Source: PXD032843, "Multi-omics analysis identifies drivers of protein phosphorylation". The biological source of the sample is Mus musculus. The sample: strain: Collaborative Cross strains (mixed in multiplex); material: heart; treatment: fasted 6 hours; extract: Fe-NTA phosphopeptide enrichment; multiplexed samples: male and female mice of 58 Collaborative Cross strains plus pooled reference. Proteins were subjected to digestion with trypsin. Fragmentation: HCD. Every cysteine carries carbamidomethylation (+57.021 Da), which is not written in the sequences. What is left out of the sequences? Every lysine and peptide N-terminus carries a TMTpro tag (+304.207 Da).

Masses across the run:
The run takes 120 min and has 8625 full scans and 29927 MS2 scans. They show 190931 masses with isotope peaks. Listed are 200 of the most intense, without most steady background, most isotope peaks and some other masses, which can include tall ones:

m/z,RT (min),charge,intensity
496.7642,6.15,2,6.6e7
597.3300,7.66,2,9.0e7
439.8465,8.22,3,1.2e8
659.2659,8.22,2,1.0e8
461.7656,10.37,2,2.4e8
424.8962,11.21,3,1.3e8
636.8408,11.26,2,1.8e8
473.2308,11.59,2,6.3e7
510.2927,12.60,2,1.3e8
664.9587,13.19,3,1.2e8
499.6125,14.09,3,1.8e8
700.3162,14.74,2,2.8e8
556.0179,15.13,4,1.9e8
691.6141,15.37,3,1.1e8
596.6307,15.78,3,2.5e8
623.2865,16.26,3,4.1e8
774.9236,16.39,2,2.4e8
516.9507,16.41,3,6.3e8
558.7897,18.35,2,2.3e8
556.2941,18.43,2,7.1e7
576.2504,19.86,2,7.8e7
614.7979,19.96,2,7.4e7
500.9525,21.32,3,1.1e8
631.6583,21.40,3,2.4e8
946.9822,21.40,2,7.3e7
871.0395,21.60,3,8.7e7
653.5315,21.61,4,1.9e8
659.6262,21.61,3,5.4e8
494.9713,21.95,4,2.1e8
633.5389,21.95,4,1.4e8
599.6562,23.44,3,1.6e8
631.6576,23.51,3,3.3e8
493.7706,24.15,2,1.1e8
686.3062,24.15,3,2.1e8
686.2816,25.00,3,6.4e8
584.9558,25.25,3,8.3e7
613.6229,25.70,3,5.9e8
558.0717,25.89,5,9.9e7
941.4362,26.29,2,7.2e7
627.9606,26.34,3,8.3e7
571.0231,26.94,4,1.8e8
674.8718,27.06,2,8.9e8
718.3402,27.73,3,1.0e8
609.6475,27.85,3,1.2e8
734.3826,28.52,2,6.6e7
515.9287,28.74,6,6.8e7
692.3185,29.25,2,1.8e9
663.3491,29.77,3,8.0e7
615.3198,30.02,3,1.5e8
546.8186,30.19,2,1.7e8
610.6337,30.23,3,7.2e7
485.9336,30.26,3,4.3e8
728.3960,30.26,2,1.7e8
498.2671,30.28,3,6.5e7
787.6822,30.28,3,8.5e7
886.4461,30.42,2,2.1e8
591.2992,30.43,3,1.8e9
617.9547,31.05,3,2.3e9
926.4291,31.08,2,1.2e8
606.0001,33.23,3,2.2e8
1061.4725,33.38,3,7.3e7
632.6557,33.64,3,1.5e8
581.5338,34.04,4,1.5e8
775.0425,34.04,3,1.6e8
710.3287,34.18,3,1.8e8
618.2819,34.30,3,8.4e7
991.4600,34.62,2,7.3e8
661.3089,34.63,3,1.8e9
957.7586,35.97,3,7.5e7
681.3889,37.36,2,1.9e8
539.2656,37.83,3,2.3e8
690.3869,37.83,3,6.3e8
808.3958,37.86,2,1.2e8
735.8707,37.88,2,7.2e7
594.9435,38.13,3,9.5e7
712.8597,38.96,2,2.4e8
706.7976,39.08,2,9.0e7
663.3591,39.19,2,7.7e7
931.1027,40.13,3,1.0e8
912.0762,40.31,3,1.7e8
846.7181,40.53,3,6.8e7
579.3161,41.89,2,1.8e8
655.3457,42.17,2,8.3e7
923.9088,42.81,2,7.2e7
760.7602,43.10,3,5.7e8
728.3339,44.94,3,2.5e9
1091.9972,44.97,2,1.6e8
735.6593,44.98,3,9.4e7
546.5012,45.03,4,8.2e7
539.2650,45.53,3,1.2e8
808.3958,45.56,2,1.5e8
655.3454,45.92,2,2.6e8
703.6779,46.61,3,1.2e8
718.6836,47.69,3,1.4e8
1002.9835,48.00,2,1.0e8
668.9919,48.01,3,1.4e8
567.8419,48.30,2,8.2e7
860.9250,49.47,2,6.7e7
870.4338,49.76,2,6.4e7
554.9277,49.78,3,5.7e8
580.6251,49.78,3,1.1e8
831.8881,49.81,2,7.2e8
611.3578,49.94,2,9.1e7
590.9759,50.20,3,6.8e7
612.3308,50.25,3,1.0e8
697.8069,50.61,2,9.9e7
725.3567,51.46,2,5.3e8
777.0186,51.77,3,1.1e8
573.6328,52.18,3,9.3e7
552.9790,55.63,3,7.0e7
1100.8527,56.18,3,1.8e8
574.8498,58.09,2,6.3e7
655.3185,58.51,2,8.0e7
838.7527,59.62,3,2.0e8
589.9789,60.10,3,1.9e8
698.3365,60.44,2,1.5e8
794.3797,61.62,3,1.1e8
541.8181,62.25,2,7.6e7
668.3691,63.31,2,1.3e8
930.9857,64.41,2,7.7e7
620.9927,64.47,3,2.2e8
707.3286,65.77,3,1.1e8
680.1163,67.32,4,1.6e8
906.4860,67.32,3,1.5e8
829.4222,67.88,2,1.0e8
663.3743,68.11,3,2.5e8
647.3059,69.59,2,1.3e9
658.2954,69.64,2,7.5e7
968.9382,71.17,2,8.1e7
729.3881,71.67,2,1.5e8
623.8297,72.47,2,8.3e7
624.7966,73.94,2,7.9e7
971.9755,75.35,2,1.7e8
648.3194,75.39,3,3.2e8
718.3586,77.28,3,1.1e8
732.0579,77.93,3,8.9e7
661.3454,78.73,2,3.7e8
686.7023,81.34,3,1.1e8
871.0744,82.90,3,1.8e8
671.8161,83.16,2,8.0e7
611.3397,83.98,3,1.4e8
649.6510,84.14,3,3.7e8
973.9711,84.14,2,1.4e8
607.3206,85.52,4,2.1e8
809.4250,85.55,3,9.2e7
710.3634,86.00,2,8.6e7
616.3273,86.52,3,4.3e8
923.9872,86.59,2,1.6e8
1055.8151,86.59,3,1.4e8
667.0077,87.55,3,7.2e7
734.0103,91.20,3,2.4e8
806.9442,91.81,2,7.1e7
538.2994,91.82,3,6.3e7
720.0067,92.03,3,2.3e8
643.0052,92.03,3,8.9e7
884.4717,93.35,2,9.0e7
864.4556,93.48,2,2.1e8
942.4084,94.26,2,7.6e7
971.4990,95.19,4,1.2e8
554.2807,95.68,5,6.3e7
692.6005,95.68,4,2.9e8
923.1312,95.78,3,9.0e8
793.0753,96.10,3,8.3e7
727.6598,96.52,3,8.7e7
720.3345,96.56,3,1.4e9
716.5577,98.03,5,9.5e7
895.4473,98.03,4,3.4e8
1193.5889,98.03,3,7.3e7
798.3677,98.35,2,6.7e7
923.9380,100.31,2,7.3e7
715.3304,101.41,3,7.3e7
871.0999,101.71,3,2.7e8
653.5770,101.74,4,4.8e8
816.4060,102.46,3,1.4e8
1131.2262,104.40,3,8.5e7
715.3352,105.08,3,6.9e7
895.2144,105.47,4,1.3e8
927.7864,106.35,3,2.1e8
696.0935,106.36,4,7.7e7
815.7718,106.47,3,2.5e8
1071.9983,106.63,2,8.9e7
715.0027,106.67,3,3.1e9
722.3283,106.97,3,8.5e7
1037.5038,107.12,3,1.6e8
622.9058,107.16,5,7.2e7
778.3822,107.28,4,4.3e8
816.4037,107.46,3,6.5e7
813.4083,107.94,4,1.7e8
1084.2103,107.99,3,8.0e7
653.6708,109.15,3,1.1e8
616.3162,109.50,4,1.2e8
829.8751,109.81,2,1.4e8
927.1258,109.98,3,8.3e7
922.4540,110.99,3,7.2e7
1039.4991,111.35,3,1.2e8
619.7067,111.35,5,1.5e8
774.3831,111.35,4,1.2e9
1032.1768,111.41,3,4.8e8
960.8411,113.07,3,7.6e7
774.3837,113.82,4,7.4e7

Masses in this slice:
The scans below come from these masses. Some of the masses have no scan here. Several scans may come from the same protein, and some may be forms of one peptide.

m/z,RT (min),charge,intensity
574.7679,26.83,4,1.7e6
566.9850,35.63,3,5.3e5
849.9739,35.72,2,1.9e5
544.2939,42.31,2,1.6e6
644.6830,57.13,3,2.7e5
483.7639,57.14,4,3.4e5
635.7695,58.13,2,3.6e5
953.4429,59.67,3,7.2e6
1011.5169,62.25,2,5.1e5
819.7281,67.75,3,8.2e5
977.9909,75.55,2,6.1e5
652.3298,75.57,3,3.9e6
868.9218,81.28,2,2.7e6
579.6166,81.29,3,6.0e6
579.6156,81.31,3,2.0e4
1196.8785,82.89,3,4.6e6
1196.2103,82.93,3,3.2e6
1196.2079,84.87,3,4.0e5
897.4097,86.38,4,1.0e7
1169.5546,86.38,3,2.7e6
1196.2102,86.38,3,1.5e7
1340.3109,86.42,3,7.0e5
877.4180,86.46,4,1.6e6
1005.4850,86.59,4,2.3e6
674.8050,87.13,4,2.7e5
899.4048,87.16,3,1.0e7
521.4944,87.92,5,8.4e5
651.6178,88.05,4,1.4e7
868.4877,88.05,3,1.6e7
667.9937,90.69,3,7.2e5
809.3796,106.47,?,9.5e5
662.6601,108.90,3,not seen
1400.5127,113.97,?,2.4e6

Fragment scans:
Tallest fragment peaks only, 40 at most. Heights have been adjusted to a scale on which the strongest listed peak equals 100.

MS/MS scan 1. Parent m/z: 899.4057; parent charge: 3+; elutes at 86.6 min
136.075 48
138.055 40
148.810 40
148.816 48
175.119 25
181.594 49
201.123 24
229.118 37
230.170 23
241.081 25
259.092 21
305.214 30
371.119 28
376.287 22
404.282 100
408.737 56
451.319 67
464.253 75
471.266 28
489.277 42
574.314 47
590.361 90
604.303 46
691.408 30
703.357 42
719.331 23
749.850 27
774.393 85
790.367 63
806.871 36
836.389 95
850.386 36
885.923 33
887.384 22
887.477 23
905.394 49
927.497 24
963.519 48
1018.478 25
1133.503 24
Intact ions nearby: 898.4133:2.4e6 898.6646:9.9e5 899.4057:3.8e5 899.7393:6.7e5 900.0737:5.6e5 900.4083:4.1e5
Top hit: VWTSGQVEEY[+79.9663]DLDADDINSR
Confidence: high, 85%
Alternatives: VWTS[+79.9663]GQVEEYDLDADDINSR (very low, 10%)
Source protein: Aquaporin-1 (Aqp1, Q02013)
Labelled peaks, assuming the first: 404.28 b(1), 590.36 b(2), 790.37 y(7), 905.39 y(8), 136.08 imm. Y, 963.52 b(6), 604.30 y(5), 489.28 y(4), 229.12 VE internal, 691.41 b(3), 305.21 whole tag, 471.27 y(4)-H2O, 241.08 EE-H2O internal, 175.12 y(1), 1018.48 y(9), 201.12 VE-CO internal, 1133.50 y(10), 719.33 y(6), 376.29 a(1), 887.38 y(8)-H2O, 259.09 EE internal

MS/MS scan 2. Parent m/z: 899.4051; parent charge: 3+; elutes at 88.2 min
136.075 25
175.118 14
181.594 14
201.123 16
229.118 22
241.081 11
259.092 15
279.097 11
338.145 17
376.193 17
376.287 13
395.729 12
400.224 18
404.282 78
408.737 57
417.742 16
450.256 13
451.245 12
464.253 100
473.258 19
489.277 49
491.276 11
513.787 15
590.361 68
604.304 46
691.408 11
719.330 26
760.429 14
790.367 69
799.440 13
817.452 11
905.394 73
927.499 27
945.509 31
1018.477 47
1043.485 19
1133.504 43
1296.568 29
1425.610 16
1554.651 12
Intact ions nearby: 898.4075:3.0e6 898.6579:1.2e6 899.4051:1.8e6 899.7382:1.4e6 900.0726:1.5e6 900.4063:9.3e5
The same precursor as scan 1, but 2 min later. A modification may sit on another residue here, which would move the fragments between the two sites. Shared peaks include that scan's y(1), y(4), y(5), y(6), y(7), y(8), y(9) and y(10).
Top hit: VWTS[+79.9663]GQVEEYDLDADDINSR
Confidence: very high, 98%
Source protein: Aquaporin-1 (Aqp1, Q02013)
Labelled peaks: 404.28 b(1), 905.39 y(8), 790.37 y(7), 590.36 b(2), 489.28 y(4), 1018.48 y(9), 604.30 y(5), 1133.50 y(10), 945.51 b(6)-H3PO4, 1296.57 y(11), 719.33 y(6), 136.08 imm. Y, 229.12 VE internal, 1043.49 b(6), 376.19 y(3), 1425.61 y(12), 201.12 VE-CO internal, 259.09 EE internal, 760.43 b(4)-H3PO4, 175.12 y(1), 376.29 a(1), 1554.65 y(13), 817.45 b(5)-H3PO4, 241.08 EE-H2O internal, 691.41 b(3), 279.10 YD internal

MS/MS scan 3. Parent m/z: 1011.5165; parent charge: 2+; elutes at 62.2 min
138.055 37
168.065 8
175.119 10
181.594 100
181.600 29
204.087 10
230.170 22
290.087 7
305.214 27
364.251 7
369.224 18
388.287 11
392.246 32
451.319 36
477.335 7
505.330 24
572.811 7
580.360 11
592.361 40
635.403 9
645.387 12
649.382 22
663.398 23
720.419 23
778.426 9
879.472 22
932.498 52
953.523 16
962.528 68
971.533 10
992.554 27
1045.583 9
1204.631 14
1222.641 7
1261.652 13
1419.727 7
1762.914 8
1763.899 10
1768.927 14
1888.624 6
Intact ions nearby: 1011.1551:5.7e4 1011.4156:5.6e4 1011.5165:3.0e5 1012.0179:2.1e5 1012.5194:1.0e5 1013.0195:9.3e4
Top hit: no peptide assigned

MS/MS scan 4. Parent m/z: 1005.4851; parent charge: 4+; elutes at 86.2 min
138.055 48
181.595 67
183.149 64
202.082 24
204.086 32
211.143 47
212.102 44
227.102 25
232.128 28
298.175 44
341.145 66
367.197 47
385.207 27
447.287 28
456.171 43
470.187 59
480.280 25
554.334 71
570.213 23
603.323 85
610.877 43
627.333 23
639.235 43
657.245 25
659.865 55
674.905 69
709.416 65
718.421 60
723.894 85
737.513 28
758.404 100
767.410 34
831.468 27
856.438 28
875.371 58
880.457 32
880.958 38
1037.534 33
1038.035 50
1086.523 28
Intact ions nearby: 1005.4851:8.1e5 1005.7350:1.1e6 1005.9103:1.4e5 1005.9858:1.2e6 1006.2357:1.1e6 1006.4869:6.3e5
Top hit: KSS[+79.9663]VDIQSPEGGDNSVPLSSIEQTPNEESSNV
Confidence: low, 55%
Alternatives: KS[+79.9663]SVDIQSPEGGDNSVPLSSIEQTPNEESSNV (very low, 35%)
Source protein: Glycophorin-A (Gypa, P14220)
Labelled peaks, assuming the first: 758.40 b(8)-H2O++, 723.89 b(7)++, 603.32 b(5)++, 554.33 b(5)-H3PO4++, 674.91 b(7)-H3PO4++, 341.15 PNE internal, 183.15 PL-CO internal, 718.42 b(8)-H3PO4++, 470.19 PNEE internal, 875.37 y(8), 659.87 b(6)++, 211.14 PL internal, 212.10 PN internal, 298.18 PLS internal, 610.88 b(6)-H3PO4++, 456.17 PEGGD internal, 880.96 b(10)++ isotope, 767.41 b(8)++, 880.46 b(10)++, 232.13 y(2), 447.29 b(3)-H3PO4++, 737.51 b(1), 1086.52 b(15)-H2O++, 831.47 b(10)-H3PO4++, 385.21 PLSS internal, 227.10 PE internal, 202.08 NS internal, 627.33 PLSSIE internal, 570.21 PEGGDN internal

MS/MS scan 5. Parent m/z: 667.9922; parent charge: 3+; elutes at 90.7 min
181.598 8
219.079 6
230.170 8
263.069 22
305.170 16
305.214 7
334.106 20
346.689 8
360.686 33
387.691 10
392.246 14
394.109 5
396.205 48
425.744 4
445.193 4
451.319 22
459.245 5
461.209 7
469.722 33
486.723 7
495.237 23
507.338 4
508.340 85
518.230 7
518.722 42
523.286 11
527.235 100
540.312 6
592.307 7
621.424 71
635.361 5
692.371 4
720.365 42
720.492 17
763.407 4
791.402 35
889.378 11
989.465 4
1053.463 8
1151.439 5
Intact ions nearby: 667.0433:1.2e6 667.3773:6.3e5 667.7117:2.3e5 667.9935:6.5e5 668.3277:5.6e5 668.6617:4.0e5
Top hit: SMS[+79.9663]QAM[+15.9949]DMVLGK
Confidence: very high, 99%
Source protein: Perilipin-5 (Plin5, Q8BVZ1)
Labelled peaks: 508.34 y(2), 621.42 y(3), 720.37 b(4)-H3PO4, 791.40 b(5)-H3PO4, 451.32 y(1), 263.07 M[+15.9949]D internal, 334.11 AM[+15.9949]D internal, 720.49 y(4), 392.25 b(1), 889.38 b(5), 523.29 b(2), 1053.46 b(7)-H3PO4, 592.31 b(3)-H3PO4, 305.21 whole tag, 219.08 AM[+15.9949] internal, 394.11 M[+15.9949]DM internal, 1151.44 b(7)

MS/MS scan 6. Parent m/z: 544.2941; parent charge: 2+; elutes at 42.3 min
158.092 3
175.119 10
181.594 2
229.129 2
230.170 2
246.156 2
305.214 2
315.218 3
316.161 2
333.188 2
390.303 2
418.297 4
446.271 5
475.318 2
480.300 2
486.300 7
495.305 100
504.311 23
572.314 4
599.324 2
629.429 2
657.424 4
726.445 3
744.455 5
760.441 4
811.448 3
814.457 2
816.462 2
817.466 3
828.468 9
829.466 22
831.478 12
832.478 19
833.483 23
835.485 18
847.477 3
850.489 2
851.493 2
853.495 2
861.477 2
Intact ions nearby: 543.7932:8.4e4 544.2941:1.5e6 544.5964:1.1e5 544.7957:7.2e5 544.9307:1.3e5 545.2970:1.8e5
Top hit: LGS[+79.9663]LSAR
Confidence: very high, 99%
Source protein: Perilipin-5 (Plin5, Q8BVZ1) (or a close relative)
Labelled peaks: 495.31 precursor-H3PO4++, 175.12 y(1), 744.46 b(5)-H3PO4, 446.27 y(4), 418.30 b(1), 572.31 y(6)-H3PO4, 657.42 b(4)-H3PO4, 158.09 y(1)-NH3, 246.16 y(2), 229.13 y(2)-NH3, 333.19 y(3), 475.32 b(2), 305.21 whole tag, 316.16 y(3)-NH3, 390.30 a(1)

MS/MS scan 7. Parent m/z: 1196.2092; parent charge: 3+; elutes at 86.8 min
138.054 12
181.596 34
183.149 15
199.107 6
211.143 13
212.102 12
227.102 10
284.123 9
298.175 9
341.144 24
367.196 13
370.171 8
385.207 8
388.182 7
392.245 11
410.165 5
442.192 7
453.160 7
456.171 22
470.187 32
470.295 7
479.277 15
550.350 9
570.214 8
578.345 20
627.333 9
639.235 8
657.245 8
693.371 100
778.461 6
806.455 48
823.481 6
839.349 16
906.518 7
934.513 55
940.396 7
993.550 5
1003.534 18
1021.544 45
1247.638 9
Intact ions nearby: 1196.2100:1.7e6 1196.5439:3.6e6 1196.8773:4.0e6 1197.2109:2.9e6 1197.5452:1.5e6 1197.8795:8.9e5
Top hit: SSVDIQSPEGGDNSVPLSSIEQT[+79.9663]PNEESSNV
Confidence: very low, 25%
Alternatives: SSVDIQSPEGGDNSVPLSSIEQTPNEES[+79.9663]SNV (very low, 25%); SSVDIQSPEGGDNSVPLSSIEQTPNEESS[+79.9663]NV (very low, 25%)
Source protein: Glycophorin-A (Gypa, P14220), if the peptide is right
Labelled peaks, assuming the first: 693.37 b(4), 934.51 b(6), 806.46 b(5), 1021.54 b(7), 470.19 PNEE internal, 341.14 PNE internal, 456.17 PEGGD internal, 578.35 b(3), 1003.53 b(7)-H2O, 183.15 PL-CO internal, 479.28 b(2), 211.14 PL internal, 212.10 PN internal, 392.25 b(1), 227.10 PE internal, 298.18 PLS internal, 1247.64 b(9), 284.12 PEG internal, 627.33 PLSSIE internal, 550.35 a(3), 570.21 PEGGDN internal, 385.21 PLSS internal, 442.19 QSPE internal, 388.18 y(4)-H2O, 906.52 a(6), 778.46 a(5), 199.11 PE-CO internal, 993.55 a(7)

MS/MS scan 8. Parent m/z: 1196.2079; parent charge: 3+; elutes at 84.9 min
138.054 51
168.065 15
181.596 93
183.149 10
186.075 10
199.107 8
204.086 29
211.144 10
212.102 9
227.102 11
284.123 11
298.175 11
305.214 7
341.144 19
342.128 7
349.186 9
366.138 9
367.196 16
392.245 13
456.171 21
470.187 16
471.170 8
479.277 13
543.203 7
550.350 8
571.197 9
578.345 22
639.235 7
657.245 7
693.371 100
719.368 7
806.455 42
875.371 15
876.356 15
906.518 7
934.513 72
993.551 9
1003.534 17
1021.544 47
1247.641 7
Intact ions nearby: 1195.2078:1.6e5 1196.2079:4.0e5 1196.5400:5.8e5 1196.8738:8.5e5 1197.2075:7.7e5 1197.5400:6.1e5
Top hit: SSVDIQSPEGGDNSVPLSSIEQT[+79.9663]PNEESSNV
Confidence: low, 45%
Alternatives: SSVDIQSPEGGDNSVPLSS[+79.9663]IEQTPNEESSNV (very low, 15%); SSVDIQSPEGGDNSVPLS[+79.9663]SIEQTPNEESSNV (very low, 15%); SSVDIQSPEGGDNS[+79.9663]VPLSSIEQTPNEESSNV (very low, 10%)
Source protein: Glycophorin-A (Gypa, P14220)
Labelled peaks, assuming the first: 693.37 b(4), 934.51 b(6), 1021.54 b(7), 806.46 b(5), 578.35 b(3), 456.17 PEGGD internal, 341.14 PNE internal, 1003.53 b(7)-H2O, 470.19 PNEE internal, 875.37 y(8), 479.28 b(2), 392.25 b(1), 227.10 PE internal, 298.18 PLS internal, 284.12 PEG internal, 183.15 PL-CO internal, 211.14 PL internal, 993.55 a(7), 212.10 PN internal, 199.11 PE-CO internal, 550.35 a(3), 305.21 whole tag, 1247.64 b(9), 906.52 a(6)

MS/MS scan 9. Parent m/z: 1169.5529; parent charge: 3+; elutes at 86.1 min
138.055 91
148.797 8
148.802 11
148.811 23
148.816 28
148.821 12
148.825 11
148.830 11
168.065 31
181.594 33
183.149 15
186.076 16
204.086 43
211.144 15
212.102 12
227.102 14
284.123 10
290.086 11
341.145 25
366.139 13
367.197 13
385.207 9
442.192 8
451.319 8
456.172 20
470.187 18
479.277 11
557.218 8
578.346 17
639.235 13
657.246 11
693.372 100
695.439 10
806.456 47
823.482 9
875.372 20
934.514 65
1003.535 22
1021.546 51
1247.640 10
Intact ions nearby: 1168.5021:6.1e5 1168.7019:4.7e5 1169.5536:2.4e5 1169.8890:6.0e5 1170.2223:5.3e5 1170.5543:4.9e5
Top hit: SSVDIQSPEGGDNSVPLSSIEQTPNEESSNV
Confidence: high, 90%
Source protein: Glycophorin-A (Gypa, P14220)
Labelled peaks: 693.37 b(4), 934.51 b(6), 1021.55 b(7), 806.46 b(5), 341.15 PNE internal, 1003.54 b(7)-H2O, 875.37 y(8), 456.17 PEGGD internal, 470.19 PNEE internal, 578.35 b(3), 479.28 b(2), 1247.64 b(9), 284.12 PEG internal, 385.21 PLSS internal, 442.19 QSPE internal, 557.22 PNEES internal

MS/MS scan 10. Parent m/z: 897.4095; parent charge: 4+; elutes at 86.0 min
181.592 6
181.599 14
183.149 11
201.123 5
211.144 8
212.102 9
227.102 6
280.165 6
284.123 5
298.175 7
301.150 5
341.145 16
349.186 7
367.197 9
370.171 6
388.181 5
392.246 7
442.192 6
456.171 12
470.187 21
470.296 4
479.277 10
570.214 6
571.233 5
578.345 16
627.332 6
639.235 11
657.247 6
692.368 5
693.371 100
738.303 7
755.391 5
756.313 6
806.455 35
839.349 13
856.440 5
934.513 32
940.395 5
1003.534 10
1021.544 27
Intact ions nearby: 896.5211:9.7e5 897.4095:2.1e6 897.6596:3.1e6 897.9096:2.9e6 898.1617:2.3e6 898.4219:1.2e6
Relative to scan 9, this peptide measures about 79.97 Da heavier. Recurring here: scan 9's b(2), b(3), b(4), b(5), b(6) and b(7).
Top hit: SSVDIQSPEGGDNSVPLSSIEQTPNEESS[+79.9663]NV
Confidence: low, 55%
Alternatives: SSVDIQSPEGGDNSVPLSSIEQT[+79.9663]PNEESSNV (very low, 10%); SSVDIQSPEGGDNSVPLSSIEQTPNEES[+79.9663]SNV (very low, 10%)
Source protein: Glycophorin-A (Gypa, P14220), if the peptide is right
Labelled peaks, assuming the first: 693.37 b(4), 806.46 b(5), 934.51 b(6), 1021.54 b(7), 470.19 PNEE internal, 341.15 PNE internal, 578.35 b(3), 456.17 PEGGD internal, 183.15 PL-CO internal, 479.28 b(2), 1003.53 b(7)-H2O, 212.10 PN internal, 211.14 PL internal, 298.18 PLS internal, 392.25 b(1), 627.33 PLSSIE internal, 227.10 PE internal, 442.19 QSPE internal, 280.17 PLS-H2O internal, 570.21 PEGGDN internal, 284.12 PEG internal, 301.15 y(3)-H3PO4, 201.12 LS internal, 388.18 y(4)-H3PO4

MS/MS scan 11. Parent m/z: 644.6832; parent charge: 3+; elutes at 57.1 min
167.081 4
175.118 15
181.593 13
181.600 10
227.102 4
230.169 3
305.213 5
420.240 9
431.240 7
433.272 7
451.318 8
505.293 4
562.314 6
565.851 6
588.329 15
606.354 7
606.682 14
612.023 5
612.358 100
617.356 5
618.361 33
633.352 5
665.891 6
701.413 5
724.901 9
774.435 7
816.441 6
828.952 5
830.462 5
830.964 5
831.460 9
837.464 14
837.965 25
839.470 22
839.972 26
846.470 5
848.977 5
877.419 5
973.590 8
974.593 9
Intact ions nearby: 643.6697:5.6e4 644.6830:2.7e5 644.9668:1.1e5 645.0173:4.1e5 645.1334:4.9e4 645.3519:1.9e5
Top hit: AEAERPHS[+79.9663]LIGVIR
Confidence: high, 90%
Source protein: Endosomal transmembrane epsin interactor 1 (Entrep1, Q4FZH1)
Labelled peaks: 175.12 y(1), 837.46 y(7), 831.46 b(13)-H3PO4++ 2nd isotope, 974.59 y(9)-H3PO4 isotope, 973.59 y(9)-H3PO4, 431.24 b(5)++, 830.96 b(13)-H3PO4++ isotope, 612.02 precursor-H3PO4+++, 830.46 b(13)-H3PO4++, 305.21 whole tag, 505.29 b(2)

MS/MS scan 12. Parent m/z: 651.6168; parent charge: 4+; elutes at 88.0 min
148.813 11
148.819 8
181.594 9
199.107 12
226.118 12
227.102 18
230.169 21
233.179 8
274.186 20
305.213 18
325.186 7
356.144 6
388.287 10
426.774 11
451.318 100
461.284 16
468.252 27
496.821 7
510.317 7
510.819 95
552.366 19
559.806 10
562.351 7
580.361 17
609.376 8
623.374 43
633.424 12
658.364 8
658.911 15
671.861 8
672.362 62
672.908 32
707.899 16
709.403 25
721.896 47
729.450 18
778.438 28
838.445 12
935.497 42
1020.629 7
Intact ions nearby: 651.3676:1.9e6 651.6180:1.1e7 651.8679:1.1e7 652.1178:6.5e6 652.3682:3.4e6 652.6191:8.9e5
Top hit: KDS[+79.9663]VPQVLLPEEEK
Confidence: very high, 99%
Source protein: Rho guanine nucleotide exchange factor 6 (Arhgef6, Q8K4I3)
Labelled peaks: 451.32 y(1), 510.82 b(4)-H3PO4++, 672.36 b(6)++, 721.90 b(7)++, 623.37 b(6)-H3PO4++, 935.50 y(5), 672.91 b(7)-H3PO4++, 778.44 b(8)++, 468.25 y(5)++, 709.40 y(3), 729.45 b(8)-H3PO4++, 227.10 PE internal, 305.21 whole tag, 580.36 y(2), 461.28 b(3)-H3PO4++, 199.11 PE-CO internal, 226.12 PQ internal, 838.45 y(4), 426.77 b(2)++, 559.81 b(4)++, 1020.63 b(4)-H3PO4, 325.19 VPQ internal, 562.35 y(2)-H2O, 356.14 PEE internal

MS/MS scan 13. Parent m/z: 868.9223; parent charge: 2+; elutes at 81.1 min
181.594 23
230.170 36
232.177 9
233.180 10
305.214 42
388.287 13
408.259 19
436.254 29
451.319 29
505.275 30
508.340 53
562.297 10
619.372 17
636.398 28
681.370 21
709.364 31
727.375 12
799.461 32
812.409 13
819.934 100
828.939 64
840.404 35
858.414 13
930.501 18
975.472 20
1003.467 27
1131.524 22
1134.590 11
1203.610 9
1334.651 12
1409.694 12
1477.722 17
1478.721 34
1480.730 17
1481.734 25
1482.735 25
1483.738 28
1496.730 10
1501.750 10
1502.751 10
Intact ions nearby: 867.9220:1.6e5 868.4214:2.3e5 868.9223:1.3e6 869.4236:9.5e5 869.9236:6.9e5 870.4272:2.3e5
Top hit: MS[+79.9663]GFMYQGK
Confidence: very high, 99%
Source protein: Rho guanine nucleotide exchange factor 6 (Arhgef6, Q8K4I3)
Labelled peaks: 819.93 precursor-H3PO4++, 508.34 y(2), 305.21 whole tag, 840.40 b(5)-H3PO4, 799.46 y(4), 709.36 b(4)-H3PO4, 505.28 b(2)-H3PO4, 436.25 b(1), 451.32 y(1), 636.40 y(3), 1003.47 b(6)-H3PO4, 1131.52 b(7)-H3PO4, 408.26 a(1), 930.50 y(5), 619.37 y(3)-NH3, 1134.59 y(7), 562.30 b(3)-H3PO4, 1203.61 y(8)-H3PO4

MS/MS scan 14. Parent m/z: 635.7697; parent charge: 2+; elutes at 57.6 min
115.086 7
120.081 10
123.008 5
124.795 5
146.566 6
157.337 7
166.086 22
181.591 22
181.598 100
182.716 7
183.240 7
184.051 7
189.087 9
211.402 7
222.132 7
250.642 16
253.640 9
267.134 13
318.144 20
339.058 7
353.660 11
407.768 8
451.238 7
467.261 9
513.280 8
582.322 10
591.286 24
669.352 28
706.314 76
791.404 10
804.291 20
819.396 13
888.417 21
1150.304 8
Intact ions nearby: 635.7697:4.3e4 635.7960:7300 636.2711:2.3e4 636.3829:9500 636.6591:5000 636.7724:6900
Top hit: S[+79.9663]CGDLSTF
Confidence: very high, 99%
Source protein: Endosomal transmembrane epsin interactor 1 (Entrep1, Q4FZH1)
Labelled peaks: 706.31 b(4)-H3PO4, 591.29 b(3)-H3PO4, 166.09 y(1), 804.29 b(4), 819.40 b(5)-H3PO4, 267.13 y(2), 120.08 imm. F

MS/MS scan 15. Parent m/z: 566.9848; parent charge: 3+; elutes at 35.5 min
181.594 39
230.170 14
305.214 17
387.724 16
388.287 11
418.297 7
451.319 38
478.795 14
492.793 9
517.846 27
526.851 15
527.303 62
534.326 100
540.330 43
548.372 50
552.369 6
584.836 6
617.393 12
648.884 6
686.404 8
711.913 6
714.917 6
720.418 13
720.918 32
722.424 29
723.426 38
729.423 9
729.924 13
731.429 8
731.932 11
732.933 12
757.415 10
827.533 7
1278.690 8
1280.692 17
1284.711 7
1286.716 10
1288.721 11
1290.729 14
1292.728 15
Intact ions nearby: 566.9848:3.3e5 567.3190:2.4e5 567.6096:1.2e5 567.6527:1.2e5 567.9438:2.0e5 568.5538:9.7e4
Top hit: PSERPLS[+79.9663]PK
Confidence: very high, 99%
Source protein: Rho guanine nucleotide exchange factor 6 (Arhgef6, Q8K4I3)
Labelled peaks: 534.33 precursor-H3PO4+++, 527.30 b(7)-H3PO4++, 548.37 y(2), 451.32 y(1), 305.21 whole tag, 387.72 b(4)++, 617.39 y(3)-H3PO4, 757.42 b(4)-NH3, 492.79 b(6)++, 827.53 y(5)-H3PO4

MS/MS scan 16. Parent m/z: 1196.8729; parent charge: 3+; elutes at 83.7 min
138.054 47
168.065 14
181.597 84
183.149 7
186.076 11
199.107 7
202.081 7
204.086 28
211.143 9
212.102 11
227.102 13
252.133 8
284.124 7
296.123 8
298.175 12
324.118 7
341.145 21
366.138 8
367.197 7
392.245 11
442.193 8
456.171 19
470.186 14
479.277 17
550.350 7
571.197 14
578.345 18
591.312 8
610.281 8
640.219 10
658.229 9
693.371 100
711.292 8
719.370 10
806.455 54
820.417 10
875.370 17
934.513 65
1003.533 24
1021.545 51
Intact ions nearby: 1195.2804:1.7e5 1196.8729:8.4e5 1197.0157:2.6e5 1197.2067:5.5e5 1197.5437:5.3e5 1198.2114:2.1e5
Top hit: SSVDIQSPEGGDN[+0.9840]S[+79.9663]VPLSSIEQTPNEESSNV isolated at M+1
Confidence: low, 60%
Alternatives: SSVDIQSPEGGDNS[+79.9663]VPLSSIEQ[+0.9840]TPNEESSNV isolated at M+1 (very low, 15%); SSVDIQSPEGGDNSVPLSSIEQT[+79.9663]PNEESSNV isolated at M+2 (very low, 5%)
Source protein: Glycophorin-A (Gypa, P14220), if the peptide is right
Labelled peaks, assuming the first: 693.37 b(4), 934.51 b(6), 806.46 b(5), 1021.55 b(7), 1003.53 b(7)-H2O, 341.15 PNE internal, 456.17 PEGGD internal, 578.35 b(3), 875.37 y(8), 479.28 b(2), 571.20 PEGGDN[+0.9840] internal, 470.19 PNEE internal, 227.10 PE internal, 298.18 PLS internal, 392.25 b(1), 212.10 PN internal, 211.14 PL internal, 442.19 QSPE internal, 183.15 PL-CO internal, 199.11 TP internal, 202.08 SN internal, 284.12 PEG internal, 550.35 a(3)

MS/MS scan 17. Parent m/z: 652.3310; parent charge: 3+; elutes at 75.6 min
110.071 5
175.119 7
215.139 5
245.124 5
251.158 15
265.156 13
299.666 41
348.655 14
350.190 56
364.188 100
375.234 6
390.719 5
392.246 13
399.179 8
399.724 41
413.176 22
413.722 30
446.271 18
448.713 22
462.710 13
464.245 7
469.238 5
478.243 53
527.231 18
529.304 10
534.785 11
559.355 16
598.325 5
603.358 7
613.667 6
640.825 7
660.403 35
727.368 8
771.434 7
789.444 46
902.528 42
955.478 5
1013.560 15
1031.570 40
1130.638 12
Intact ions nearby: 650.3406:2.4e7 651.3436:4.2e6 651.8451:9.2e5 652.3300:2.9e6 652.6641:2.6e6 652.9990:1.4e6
Top hit: SHS[+79.9663]EVELETLALSR
Confidence: very high, 99%
Source protein: Perilipin-5 (Plin5, Q8BVZ1)
Labelled peaks: 364.19 b(4)-H3PO4++, 478.24 b(6)-H3PO4++, 789.44 y(7), 902.53 y(8), 299.67 b(3)-H3PO4++, 1031.57 y(9), 660.40 y(6), 413.72 b(5)-H3PO4++, 413.18 b(4)++, 446.27 y(4), 527.23 b(6)++, 559.36 y(5), 1013.56 y(9)-H2O, 348.66 b(3)++, 462.71 b(5)++, 265.16 b(2)++, 392.25 b(1), 1130.64 y(10), 534.79 b(7)-H3PO4++, 529.30 b(2), 727.37 b(4)-H3PO4, 175.12 y(1), 771.43 y(7)-H2O, 375.23 y(3), 215.14 TL internal, 598.33 b(3)-H3PO4, 110.07 imm. H, 955.48 b(6)-H3PO4, 245.12 y(2)-NH3

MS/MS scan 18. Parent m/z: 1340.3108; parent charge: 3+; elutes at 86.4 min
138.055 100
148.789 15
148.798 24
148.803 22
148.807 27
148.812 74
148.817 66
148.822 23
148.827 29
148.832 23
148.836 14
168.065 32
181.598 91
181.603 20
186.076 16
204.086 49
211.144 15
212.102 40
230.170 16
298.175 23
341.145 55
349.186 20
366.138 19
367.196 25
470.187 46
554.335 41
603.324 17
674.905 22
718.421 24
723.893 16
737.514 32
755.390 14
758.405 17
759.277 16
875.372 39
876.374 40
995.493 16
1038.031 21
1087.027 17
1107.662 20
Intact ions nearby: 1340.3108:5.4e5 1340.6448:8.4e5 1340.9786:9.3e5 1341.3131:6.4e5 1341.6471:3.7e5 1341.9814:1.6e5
Top hit: KSS[+79.9663]VDIQSPEGGDNSVPLSSIEQTPNEESSNV
Confidence: very low, 35%
Alternatives: KS[+79.9663]SVDIQSPEGGDNSVPLSSIEQTPNEESSNV (very low, 20%)
Source protein: Glycophorin-A (Gypa, P14220), if the peptide is right
Labelled peaks, assuming the first: 554.34 b(5)-H3PO4++, 876.37 y(8) isotope, 875.37 y(8), 737.51 b(1), 718.42 b(8)-H3PO4++, 674.91 b(7)-H3PO4++, 1107.66 b(5)-H3PO4, 603.32 b(5)++, 1087.03 b(15)-NH3++, 758.41 b(8)-H2O++, 723.89 b(7)++

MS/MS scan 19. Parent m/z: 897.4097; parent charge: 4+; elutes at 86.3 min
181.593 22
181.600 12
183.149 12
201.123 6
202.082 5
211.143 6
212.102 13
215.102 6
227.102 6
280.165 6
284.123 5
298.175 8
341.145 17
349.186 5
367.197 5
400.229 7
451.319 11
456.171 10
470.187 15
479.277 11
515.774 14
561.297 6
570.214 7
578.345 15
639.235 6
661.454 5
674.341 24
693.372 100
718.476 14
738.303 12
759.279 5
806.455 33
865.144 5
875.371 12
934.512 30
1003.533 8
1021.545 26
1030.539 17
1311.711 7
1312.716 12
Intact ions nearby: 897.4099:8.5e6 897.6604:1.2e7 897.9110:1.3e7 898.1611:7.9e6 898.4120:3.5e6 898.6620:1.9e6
Top hit: SSVDIQSPEGGDNSVPLSSIEQT[+79.9663]PNEESSNV
Confidence: very low, 20%
Alternatives: SSVDIQSPEGGDNSVPLSS[+79.9663]IEQTPNEESSNV (very low, 15%); SSVDIQSPEGGDNSVPLS[+79.9663]SIEQTPNEESSNV (very low, 10%); SSVDIQSPEGGDNS[+79.9663]VPLSSIEQTPNEESSNV (very low, 10%)
Source protein: Glycophorin-A (Gypa, P14220), if the peptide is right
Labelled peaks, assuming the first: 693.37 b(4), 806.46 b(5), 934.51 b(6), 1021.55 b(7), 341.15 PNE internal, 470.19 PNEE internal, 578.35 b(3), 212.10 PN internal, 875.37 y(8), 183.15 PL-CO internal, 479.28 b(2), 456.17 PEGGD internal, 1003.53 b(7)-H2O, 298.18 PLS internal, 570.21 PEGGDN internal, 280.17 PLS-H2O internal, 227.10 PE internal, 201.12 LS internal, 215.10 y(2)-NH3, 211.14 PL internal, 202.08 NS internal, 284.12 PEG internal

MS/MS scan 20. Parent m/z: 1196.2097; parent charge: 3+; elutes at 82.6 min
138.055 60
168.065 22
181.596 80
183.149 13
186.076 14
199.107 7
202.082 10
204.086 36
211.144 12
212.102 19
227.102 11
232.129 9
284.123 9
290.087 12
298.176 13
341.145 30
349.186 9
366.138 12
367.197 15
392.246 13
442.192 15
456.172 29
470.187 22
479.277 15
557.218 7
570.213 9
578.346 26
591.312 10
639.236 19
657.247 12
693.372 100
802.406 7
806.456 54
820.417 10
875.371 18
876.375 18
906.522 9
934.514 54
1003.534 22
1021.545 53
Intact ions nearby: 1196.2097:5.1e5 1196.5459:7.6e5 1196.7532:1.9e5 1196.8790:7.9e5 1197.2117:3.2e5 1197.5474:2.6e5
Top hit: SSVDIQSPEGGDNSVPLSSIEQT[+79.9663]PNEESSNV
Confidence: low, 45%
Alternatives: SSVDIQSPEGGDNSVPLSS[+79.9663]IEQTPNEESSNV (very low, 15%); SSVDIQSPEGGDNSVPLS[+79.9663]SIEQTPNEESSNV (very low, 15%); SSVDIQSPEGGDNS[+79.9663]VPLSSIEQTPNEESSNV (very low, 10%)
Source protein: Glycophorin-A (Gypa, P14220)
Labelled peaks, assuming the first: 693.37 b(4), 806.46 b(5), 934.51 b(6), 1021.55 b(7), 341.15 PNE internal, 456.17 PEGGD internal, 578.35 b(3), 470.19 PNEE internal, 1003.53 b(7)-H2O, 876.38 y(8) isotope, 875.37 y(8), 479.28 b(2), 442.19 QSPE internal, 392.25 b(1), 298.18 PLS internal, 906.52 a(6), 232.13 y(2), 570.21 PEGGDN internal, 284.12 PEG internal, 557.22 PNEES internal

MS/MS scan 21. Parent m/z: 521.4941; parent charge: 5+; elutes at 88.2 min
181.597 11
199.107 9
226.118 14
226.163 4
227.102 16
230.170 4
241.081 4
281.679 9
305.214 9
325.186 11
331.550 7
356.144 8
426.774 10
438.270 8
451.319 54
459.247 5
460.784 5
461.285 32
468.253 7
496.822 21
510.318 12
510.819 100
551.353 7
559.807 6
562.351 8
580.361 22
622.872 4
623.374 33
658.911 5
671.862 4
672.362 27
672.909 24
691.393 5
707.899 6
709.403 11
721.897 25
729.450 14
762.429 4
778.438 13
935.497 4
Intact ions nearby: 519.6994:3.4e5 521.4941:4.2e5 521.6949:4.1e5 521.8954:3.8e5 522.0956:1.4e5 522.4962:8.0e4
The same neutral mass as scan 12, in a different charge state and at about the same time. Shared peaks include scan 12's b(6)++, b(7)++, b(8)++, y(1), y(2), y(3), y(5) and y(5)++.
Top hit: KDS[+79.9663]VPQVLLPEEEK
Confidence: very high, 99%
Source protein: Rho guanine nucleotide exchange factor 6 (Arhgef6, Q8K4I3)
Labelled peaks: 510.82 b(4)-H3PO4++, 451.32 y(1), 623.37 b(6)-H3PO4++, 461.29 b(3)-H3PO4++, 672.36 b(6)++, 721.90 b(7)++, 672.91 b(7)-H3PO4++, 580.36 y(2), 227.10 PE internal, 729.45 b(8)-H3PO4++, 226.12 PQ internal, 778.44 b(8)++, 709.40 y(3), 325.19 VPQ internal, 426.77 b(2)++, 281.68 y(2)-H2O++, 199.11 PE-CO internal, 305.21 whole tag, 356.14 PEE internal, 438.27 PQVL internal, 562.35 y(2)-H2O, 468.25 y(5)++, 551.35 PQVLL internal, 559.81 b(4)++, 691.39 y(3)-H2O, 459.25 y(5)-H2O++, 935.50 y(5), 226.16 y(1)++

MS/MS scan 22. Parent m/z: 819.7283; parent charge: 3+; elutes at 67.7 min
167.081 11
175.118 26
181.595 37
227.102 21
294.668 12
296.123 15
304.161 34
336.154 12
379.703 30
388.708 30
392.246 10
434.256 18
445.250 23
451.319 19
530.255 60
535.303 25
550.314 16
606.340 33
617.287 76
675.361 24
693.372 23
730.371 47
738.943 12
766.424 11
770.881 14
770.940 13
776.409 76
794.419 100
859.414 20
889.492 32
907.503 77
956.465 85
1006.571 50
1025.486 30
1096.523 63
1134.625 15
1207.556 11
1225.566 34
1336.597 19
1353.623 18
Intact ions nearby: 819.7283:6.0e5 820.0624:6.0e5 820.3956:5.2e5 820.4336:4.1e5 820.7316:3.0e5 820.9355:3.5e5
Top hit: ETASTLVQEAS[+79.9663]PELSPEER
Confidence: very high, 99%
Source protein: Cholesin (Chlsn, Q9CXL3)
Labelled peaks: 794.42 b(5), 956.47 y(8), 907.50 b(6), 776.41 b(5)-H2O, 617.29 y(5), 1096.52 y(10)-H3PO4, 530.26 y(4), 1006.57 b(7), 730.37 y(6), 304.16 y(2), 1225.57 y(11)-H3PO4, 606.34 b(3), 889.49 b(6)-H2O, 1025.49 y(9)-H3PO4, 175.12 y(1), 535.30 b(2), 675.36 b(4)-H2O, 693.37 b(4), 227.10 PE internal, 859.41 y(7), 434.26 b(1), 1353.62 y(12)-H3PO4, 1134.63 b(8), 766.42 a(5)

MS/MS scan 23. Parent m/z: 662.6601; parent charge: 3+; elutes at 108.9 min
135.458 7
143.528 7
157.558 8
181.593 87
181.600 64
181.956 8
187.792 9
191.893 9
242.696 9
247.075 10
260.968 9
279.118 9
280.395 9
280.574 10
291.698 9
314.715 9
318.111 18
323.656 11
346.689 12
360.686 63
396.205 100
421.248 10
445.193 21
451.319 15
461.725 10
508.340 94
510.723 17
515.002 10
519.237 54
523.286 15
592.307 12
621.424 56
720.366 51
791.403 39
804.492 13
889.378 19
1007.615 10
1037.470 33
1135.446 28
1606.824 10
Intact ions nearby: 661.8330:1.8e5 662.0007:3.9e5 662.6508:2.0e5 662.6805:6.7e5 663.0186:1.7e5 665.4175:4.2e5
Compared with scan 5, this peptide measures about 16.00 Da lighter. Shared peaks include scan 5's b(2), b(5), y(1), y(2) and y(3). Shifted by that mass: scan 5's b(7) to 1135.45.
Top hit: SMS[+79.9663]QAMDMVLGK
Confidence: very high, 98%
Source protein: Perilipin-5 (Plin5, Q8BVZ1)
Labelled peaks: 508.34 y(2), 621.42 y(3), 720.37 b(4)-H3PO4, 791.40 b(5)-H3PO4, 1037.47 b(7)-H3PO4, 1135.45 b(7), 889.38 b(5), 318.11 AMD internal, 523.29 b(2), 451.32 y(1), 592.31 b(3)-H3PO4

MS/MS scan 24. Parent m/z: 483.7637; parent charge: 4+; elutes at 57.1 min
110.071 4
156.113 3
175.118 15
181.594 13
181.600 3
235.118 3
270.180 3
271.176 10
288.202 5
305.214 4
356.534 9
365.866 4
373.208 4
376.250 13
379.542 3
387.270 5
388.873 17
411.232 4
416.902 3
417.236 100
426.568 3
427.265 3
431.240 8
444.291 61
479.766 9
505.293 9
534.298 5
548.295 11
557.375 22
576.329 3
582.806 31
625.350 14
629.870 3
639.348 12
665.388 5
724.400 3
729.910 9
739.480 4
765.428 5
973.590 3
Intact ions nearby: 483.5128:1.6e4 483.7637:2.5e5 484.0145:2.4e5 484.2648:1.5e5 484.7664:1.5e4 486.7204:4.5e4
The same neutral mass as scan 11, in a different charge state and at about the same time. Recurring here: that scan's b(2), b(5)++ and y(1).
Top hit: AEAERPHS[+79.9663]LIGVIR
Confidence: very high, 99%
Source protein: Endosomal transmembrane epsin interactor 1 (Entrep1, Q4FZH1)
Labelled peaks: 444.29 y(4), 582.81 b(8)-H3PO4++, 557.38 y(5), 175.12 y(1), 376.25 b(1), 639.35 b(9)-H3PO4++, 548.30 b(7)++, 271.18 y(2)-NH3, 505.29 b(2), 729.91 y(13)-H3PO4++, 479.77 b(6)++, 431.24 b(5)++, 288.20 y(2), 665.39 y(12)-H3PO4++, 387.27 y(3), 305.21 whole tag, 739.48 y(7)-H3PO4, 110.07 imm. H, 365.87 b(7)+++, 629.87 y(11)-H3PO4++, 576.33 b(3), 724.40 b(11)-H3PO4++, 235.12 PH internal, 270.18 IGV internal, 973.59 y(9)-H3PO4, 427.27 y(4)-NH3

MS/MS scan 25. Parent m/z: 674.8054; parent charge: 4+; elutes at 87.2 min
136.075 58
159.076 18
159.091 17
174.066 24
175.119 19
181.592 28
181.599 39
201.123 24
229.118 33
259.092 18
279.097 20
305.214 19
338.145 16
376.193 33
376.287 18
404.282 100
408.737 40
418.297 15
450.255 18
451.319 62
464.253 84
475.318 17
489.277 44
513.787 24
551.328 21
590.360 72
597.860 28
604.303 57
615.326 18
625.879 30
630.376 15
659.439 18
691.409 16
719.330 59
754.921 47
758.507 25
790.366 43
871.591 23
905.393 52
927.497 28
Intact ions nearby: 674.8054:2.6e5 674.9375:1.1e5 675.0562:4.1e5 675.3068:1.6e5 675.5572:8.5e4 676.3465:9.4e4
Same neutral mass as scan 2, in a different charge state. The peaks in common include scan 2's b(3), y(1), y(3), y(4), y(5), y(6), y(7) and y(8).
Top hit: VWTS[+79.9663]GQVEEYDLDADDINSR
Confidence: moderate, 75%
Alternatives: VWTSGQVEEY[+79.9663]DLDADDINSR (very low, 20%)
Source protein: Aquaporin-1 (Aqp1, Q02013)
Labelled peaks, assuming the first: 404.28 b(1), 590.36 b(2), 719.33 y(6), 136.08 imm. Y, 604.30 y(5), 905.39 y(8), 489.28 y(4), 790.37 y(7), 376.19 y(3), 229.12 VE internal, 201.12 VE-CO internal, 279.10 YD internal, 175.12 y(1), 305.21 whole tag, 376.29 a(1), 259.09 EE internal, 159.09 imm. W, 691.41 b(3)

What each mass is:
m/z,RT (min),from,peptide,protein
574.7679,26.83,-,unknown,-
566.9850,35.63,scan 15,PSERPLS[+79.9663]PK,Arhgef6
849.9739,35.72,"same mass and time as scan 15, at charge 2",PSERPLS[+79.9663]PK,Arhgef6
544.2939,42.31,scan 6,LGS[+79.9663]LSAR,Plin5 (or a close relative)
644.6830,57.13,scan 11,AEAERPHS[+79.9663]LIGVIR,Entrep1
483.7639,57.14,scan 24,AEAERPHS[+79.9663]LIGVIR,Entrep1
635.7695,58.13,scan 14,S[+79.9663]CGDLSTF,Entrep1
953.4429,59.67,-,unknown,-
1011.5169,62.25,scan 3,unknown,-
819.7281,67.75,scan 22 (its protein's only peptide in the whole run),ETASTLVQEAS[+79.9663]PELSPEER,Chlsn (rests on one peptide)
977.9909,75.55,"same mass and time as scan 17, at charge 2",SHS[+79.9663]EVELETLALSR,Plin5
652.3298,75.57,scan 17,SHS[+79.9663]EVELETLALSR,Plin5
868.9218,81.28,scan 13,MS[+79.9663]GFMYQGK,Arhgef6
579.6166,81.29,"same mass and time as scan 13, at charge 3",MS[+79.9663]GFMYQGK,Arhgef6
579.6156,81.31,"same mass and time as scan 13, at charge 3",MS[+79.9663]GFMYQGK,Arhgef6
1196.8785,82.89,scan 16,SSVDIQSPEGGDN[+0.9840]S[+79.9663]VPLSSIEQTPNEESSNV isolated at M+1 (uncertain),"Gypa, if the peptide is right"
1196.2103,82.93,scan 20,SSVDIQSPEGGDNSVPLSSIEQT[+79.9663]PNEESSNV (site uncertain),Gypa
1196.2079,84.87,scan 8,SSVDIQSPEGGDNSVPLSSIEQT[+79.9663]PNEESSNV (site uncertain),Gypa
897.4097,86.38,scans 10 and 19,SSVDIQSPEGGDNSVPLSSIEQTPNEESS[+79.9663]NV (uncertain),"Gypa, if the peptide is right"
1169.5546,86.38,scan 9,SSVDIQSPEGGDNSVPLSSIEQTPNEESSNV,Gypa
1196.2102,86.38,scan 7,SSVDIQSPEGGDNSVPLSSIEQT[+79.9663]PNEESSNV (only a guess),"Gypa, if the peptide is right"
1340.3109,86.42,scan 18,KSS[+79.9663]VDIQSPEGGDNSVPLSSIEQTPNEESSNV (only a guess),"Gypa, if the peptide is right"
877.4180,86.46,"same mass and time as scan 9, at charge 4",SSVDIQSPEGGDNSVPLSSIEQTPNEESSNV,Gypa
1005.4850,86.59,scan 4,KSS[+79.9663]VDIQSPEGGDNSVPLSSIEQTPNEESSNV (site uncertain),Gypa
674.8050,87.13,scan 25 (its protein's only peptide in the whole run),VWTS[+79.9663]GQVEEYDLDADDINSR (site uncertain),Aqp1 (rests on one peptide)
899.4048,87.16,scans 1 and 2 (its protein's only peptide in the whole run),VWTS[+79.9663]GQVEEYDLDADDINSR,Aqp1 (rests on one peptide)
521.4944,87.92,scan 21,KDS[+79.9663]VPQVLLPEEEK,Arhgef6
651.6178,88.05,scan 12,KDS[+79.9663]VPQVLLPEEEK,Arhgef6
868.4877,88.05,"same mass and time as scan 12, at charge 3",KDS[+79.9663]VPQVLLPEEEK,Arhgef6
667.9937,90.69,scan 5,SMS[+79.9663]QAM[+15.9949]DMVLGK,Plin5
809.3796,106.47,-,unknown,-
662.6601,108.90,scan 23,SMS[+79.9663]QAMDMVLGK,Plin5
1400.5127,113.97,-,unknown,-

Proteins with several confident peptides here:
- Scans 4, 8, 9 and 20: 2 peptides of Glycophorin-A (Gypa, P14220). These scans cover residues 137-168 of its 168 residues. Scans 7, 10, 16, 18 and 19 may belong here too.
- Scans 5, 6, 17 and 23: 3 peptides of Perilipin-5 (Plin5, Q8BVZ1). These scans cover residues 161-172, 216-222 and 290-303 of its 463 residues. 1 of the peptides could also come from a close relative.
- Scans 11, 14 and 24: 2 peptides of Endosomal transmembrane epsin interactor 1 (Entrep1, Q4FZH1). These scans cover residues 411-418 and 434-447 of its 451 residues.
- Scans 12, 13, 15 and 21: 3 peptides of Rho guanine nucleotide exchange factor 6 (Arhgef6, Q8K4I3). These scans cover residues 218-226, 486-494 and 677-690 of its 771 residues.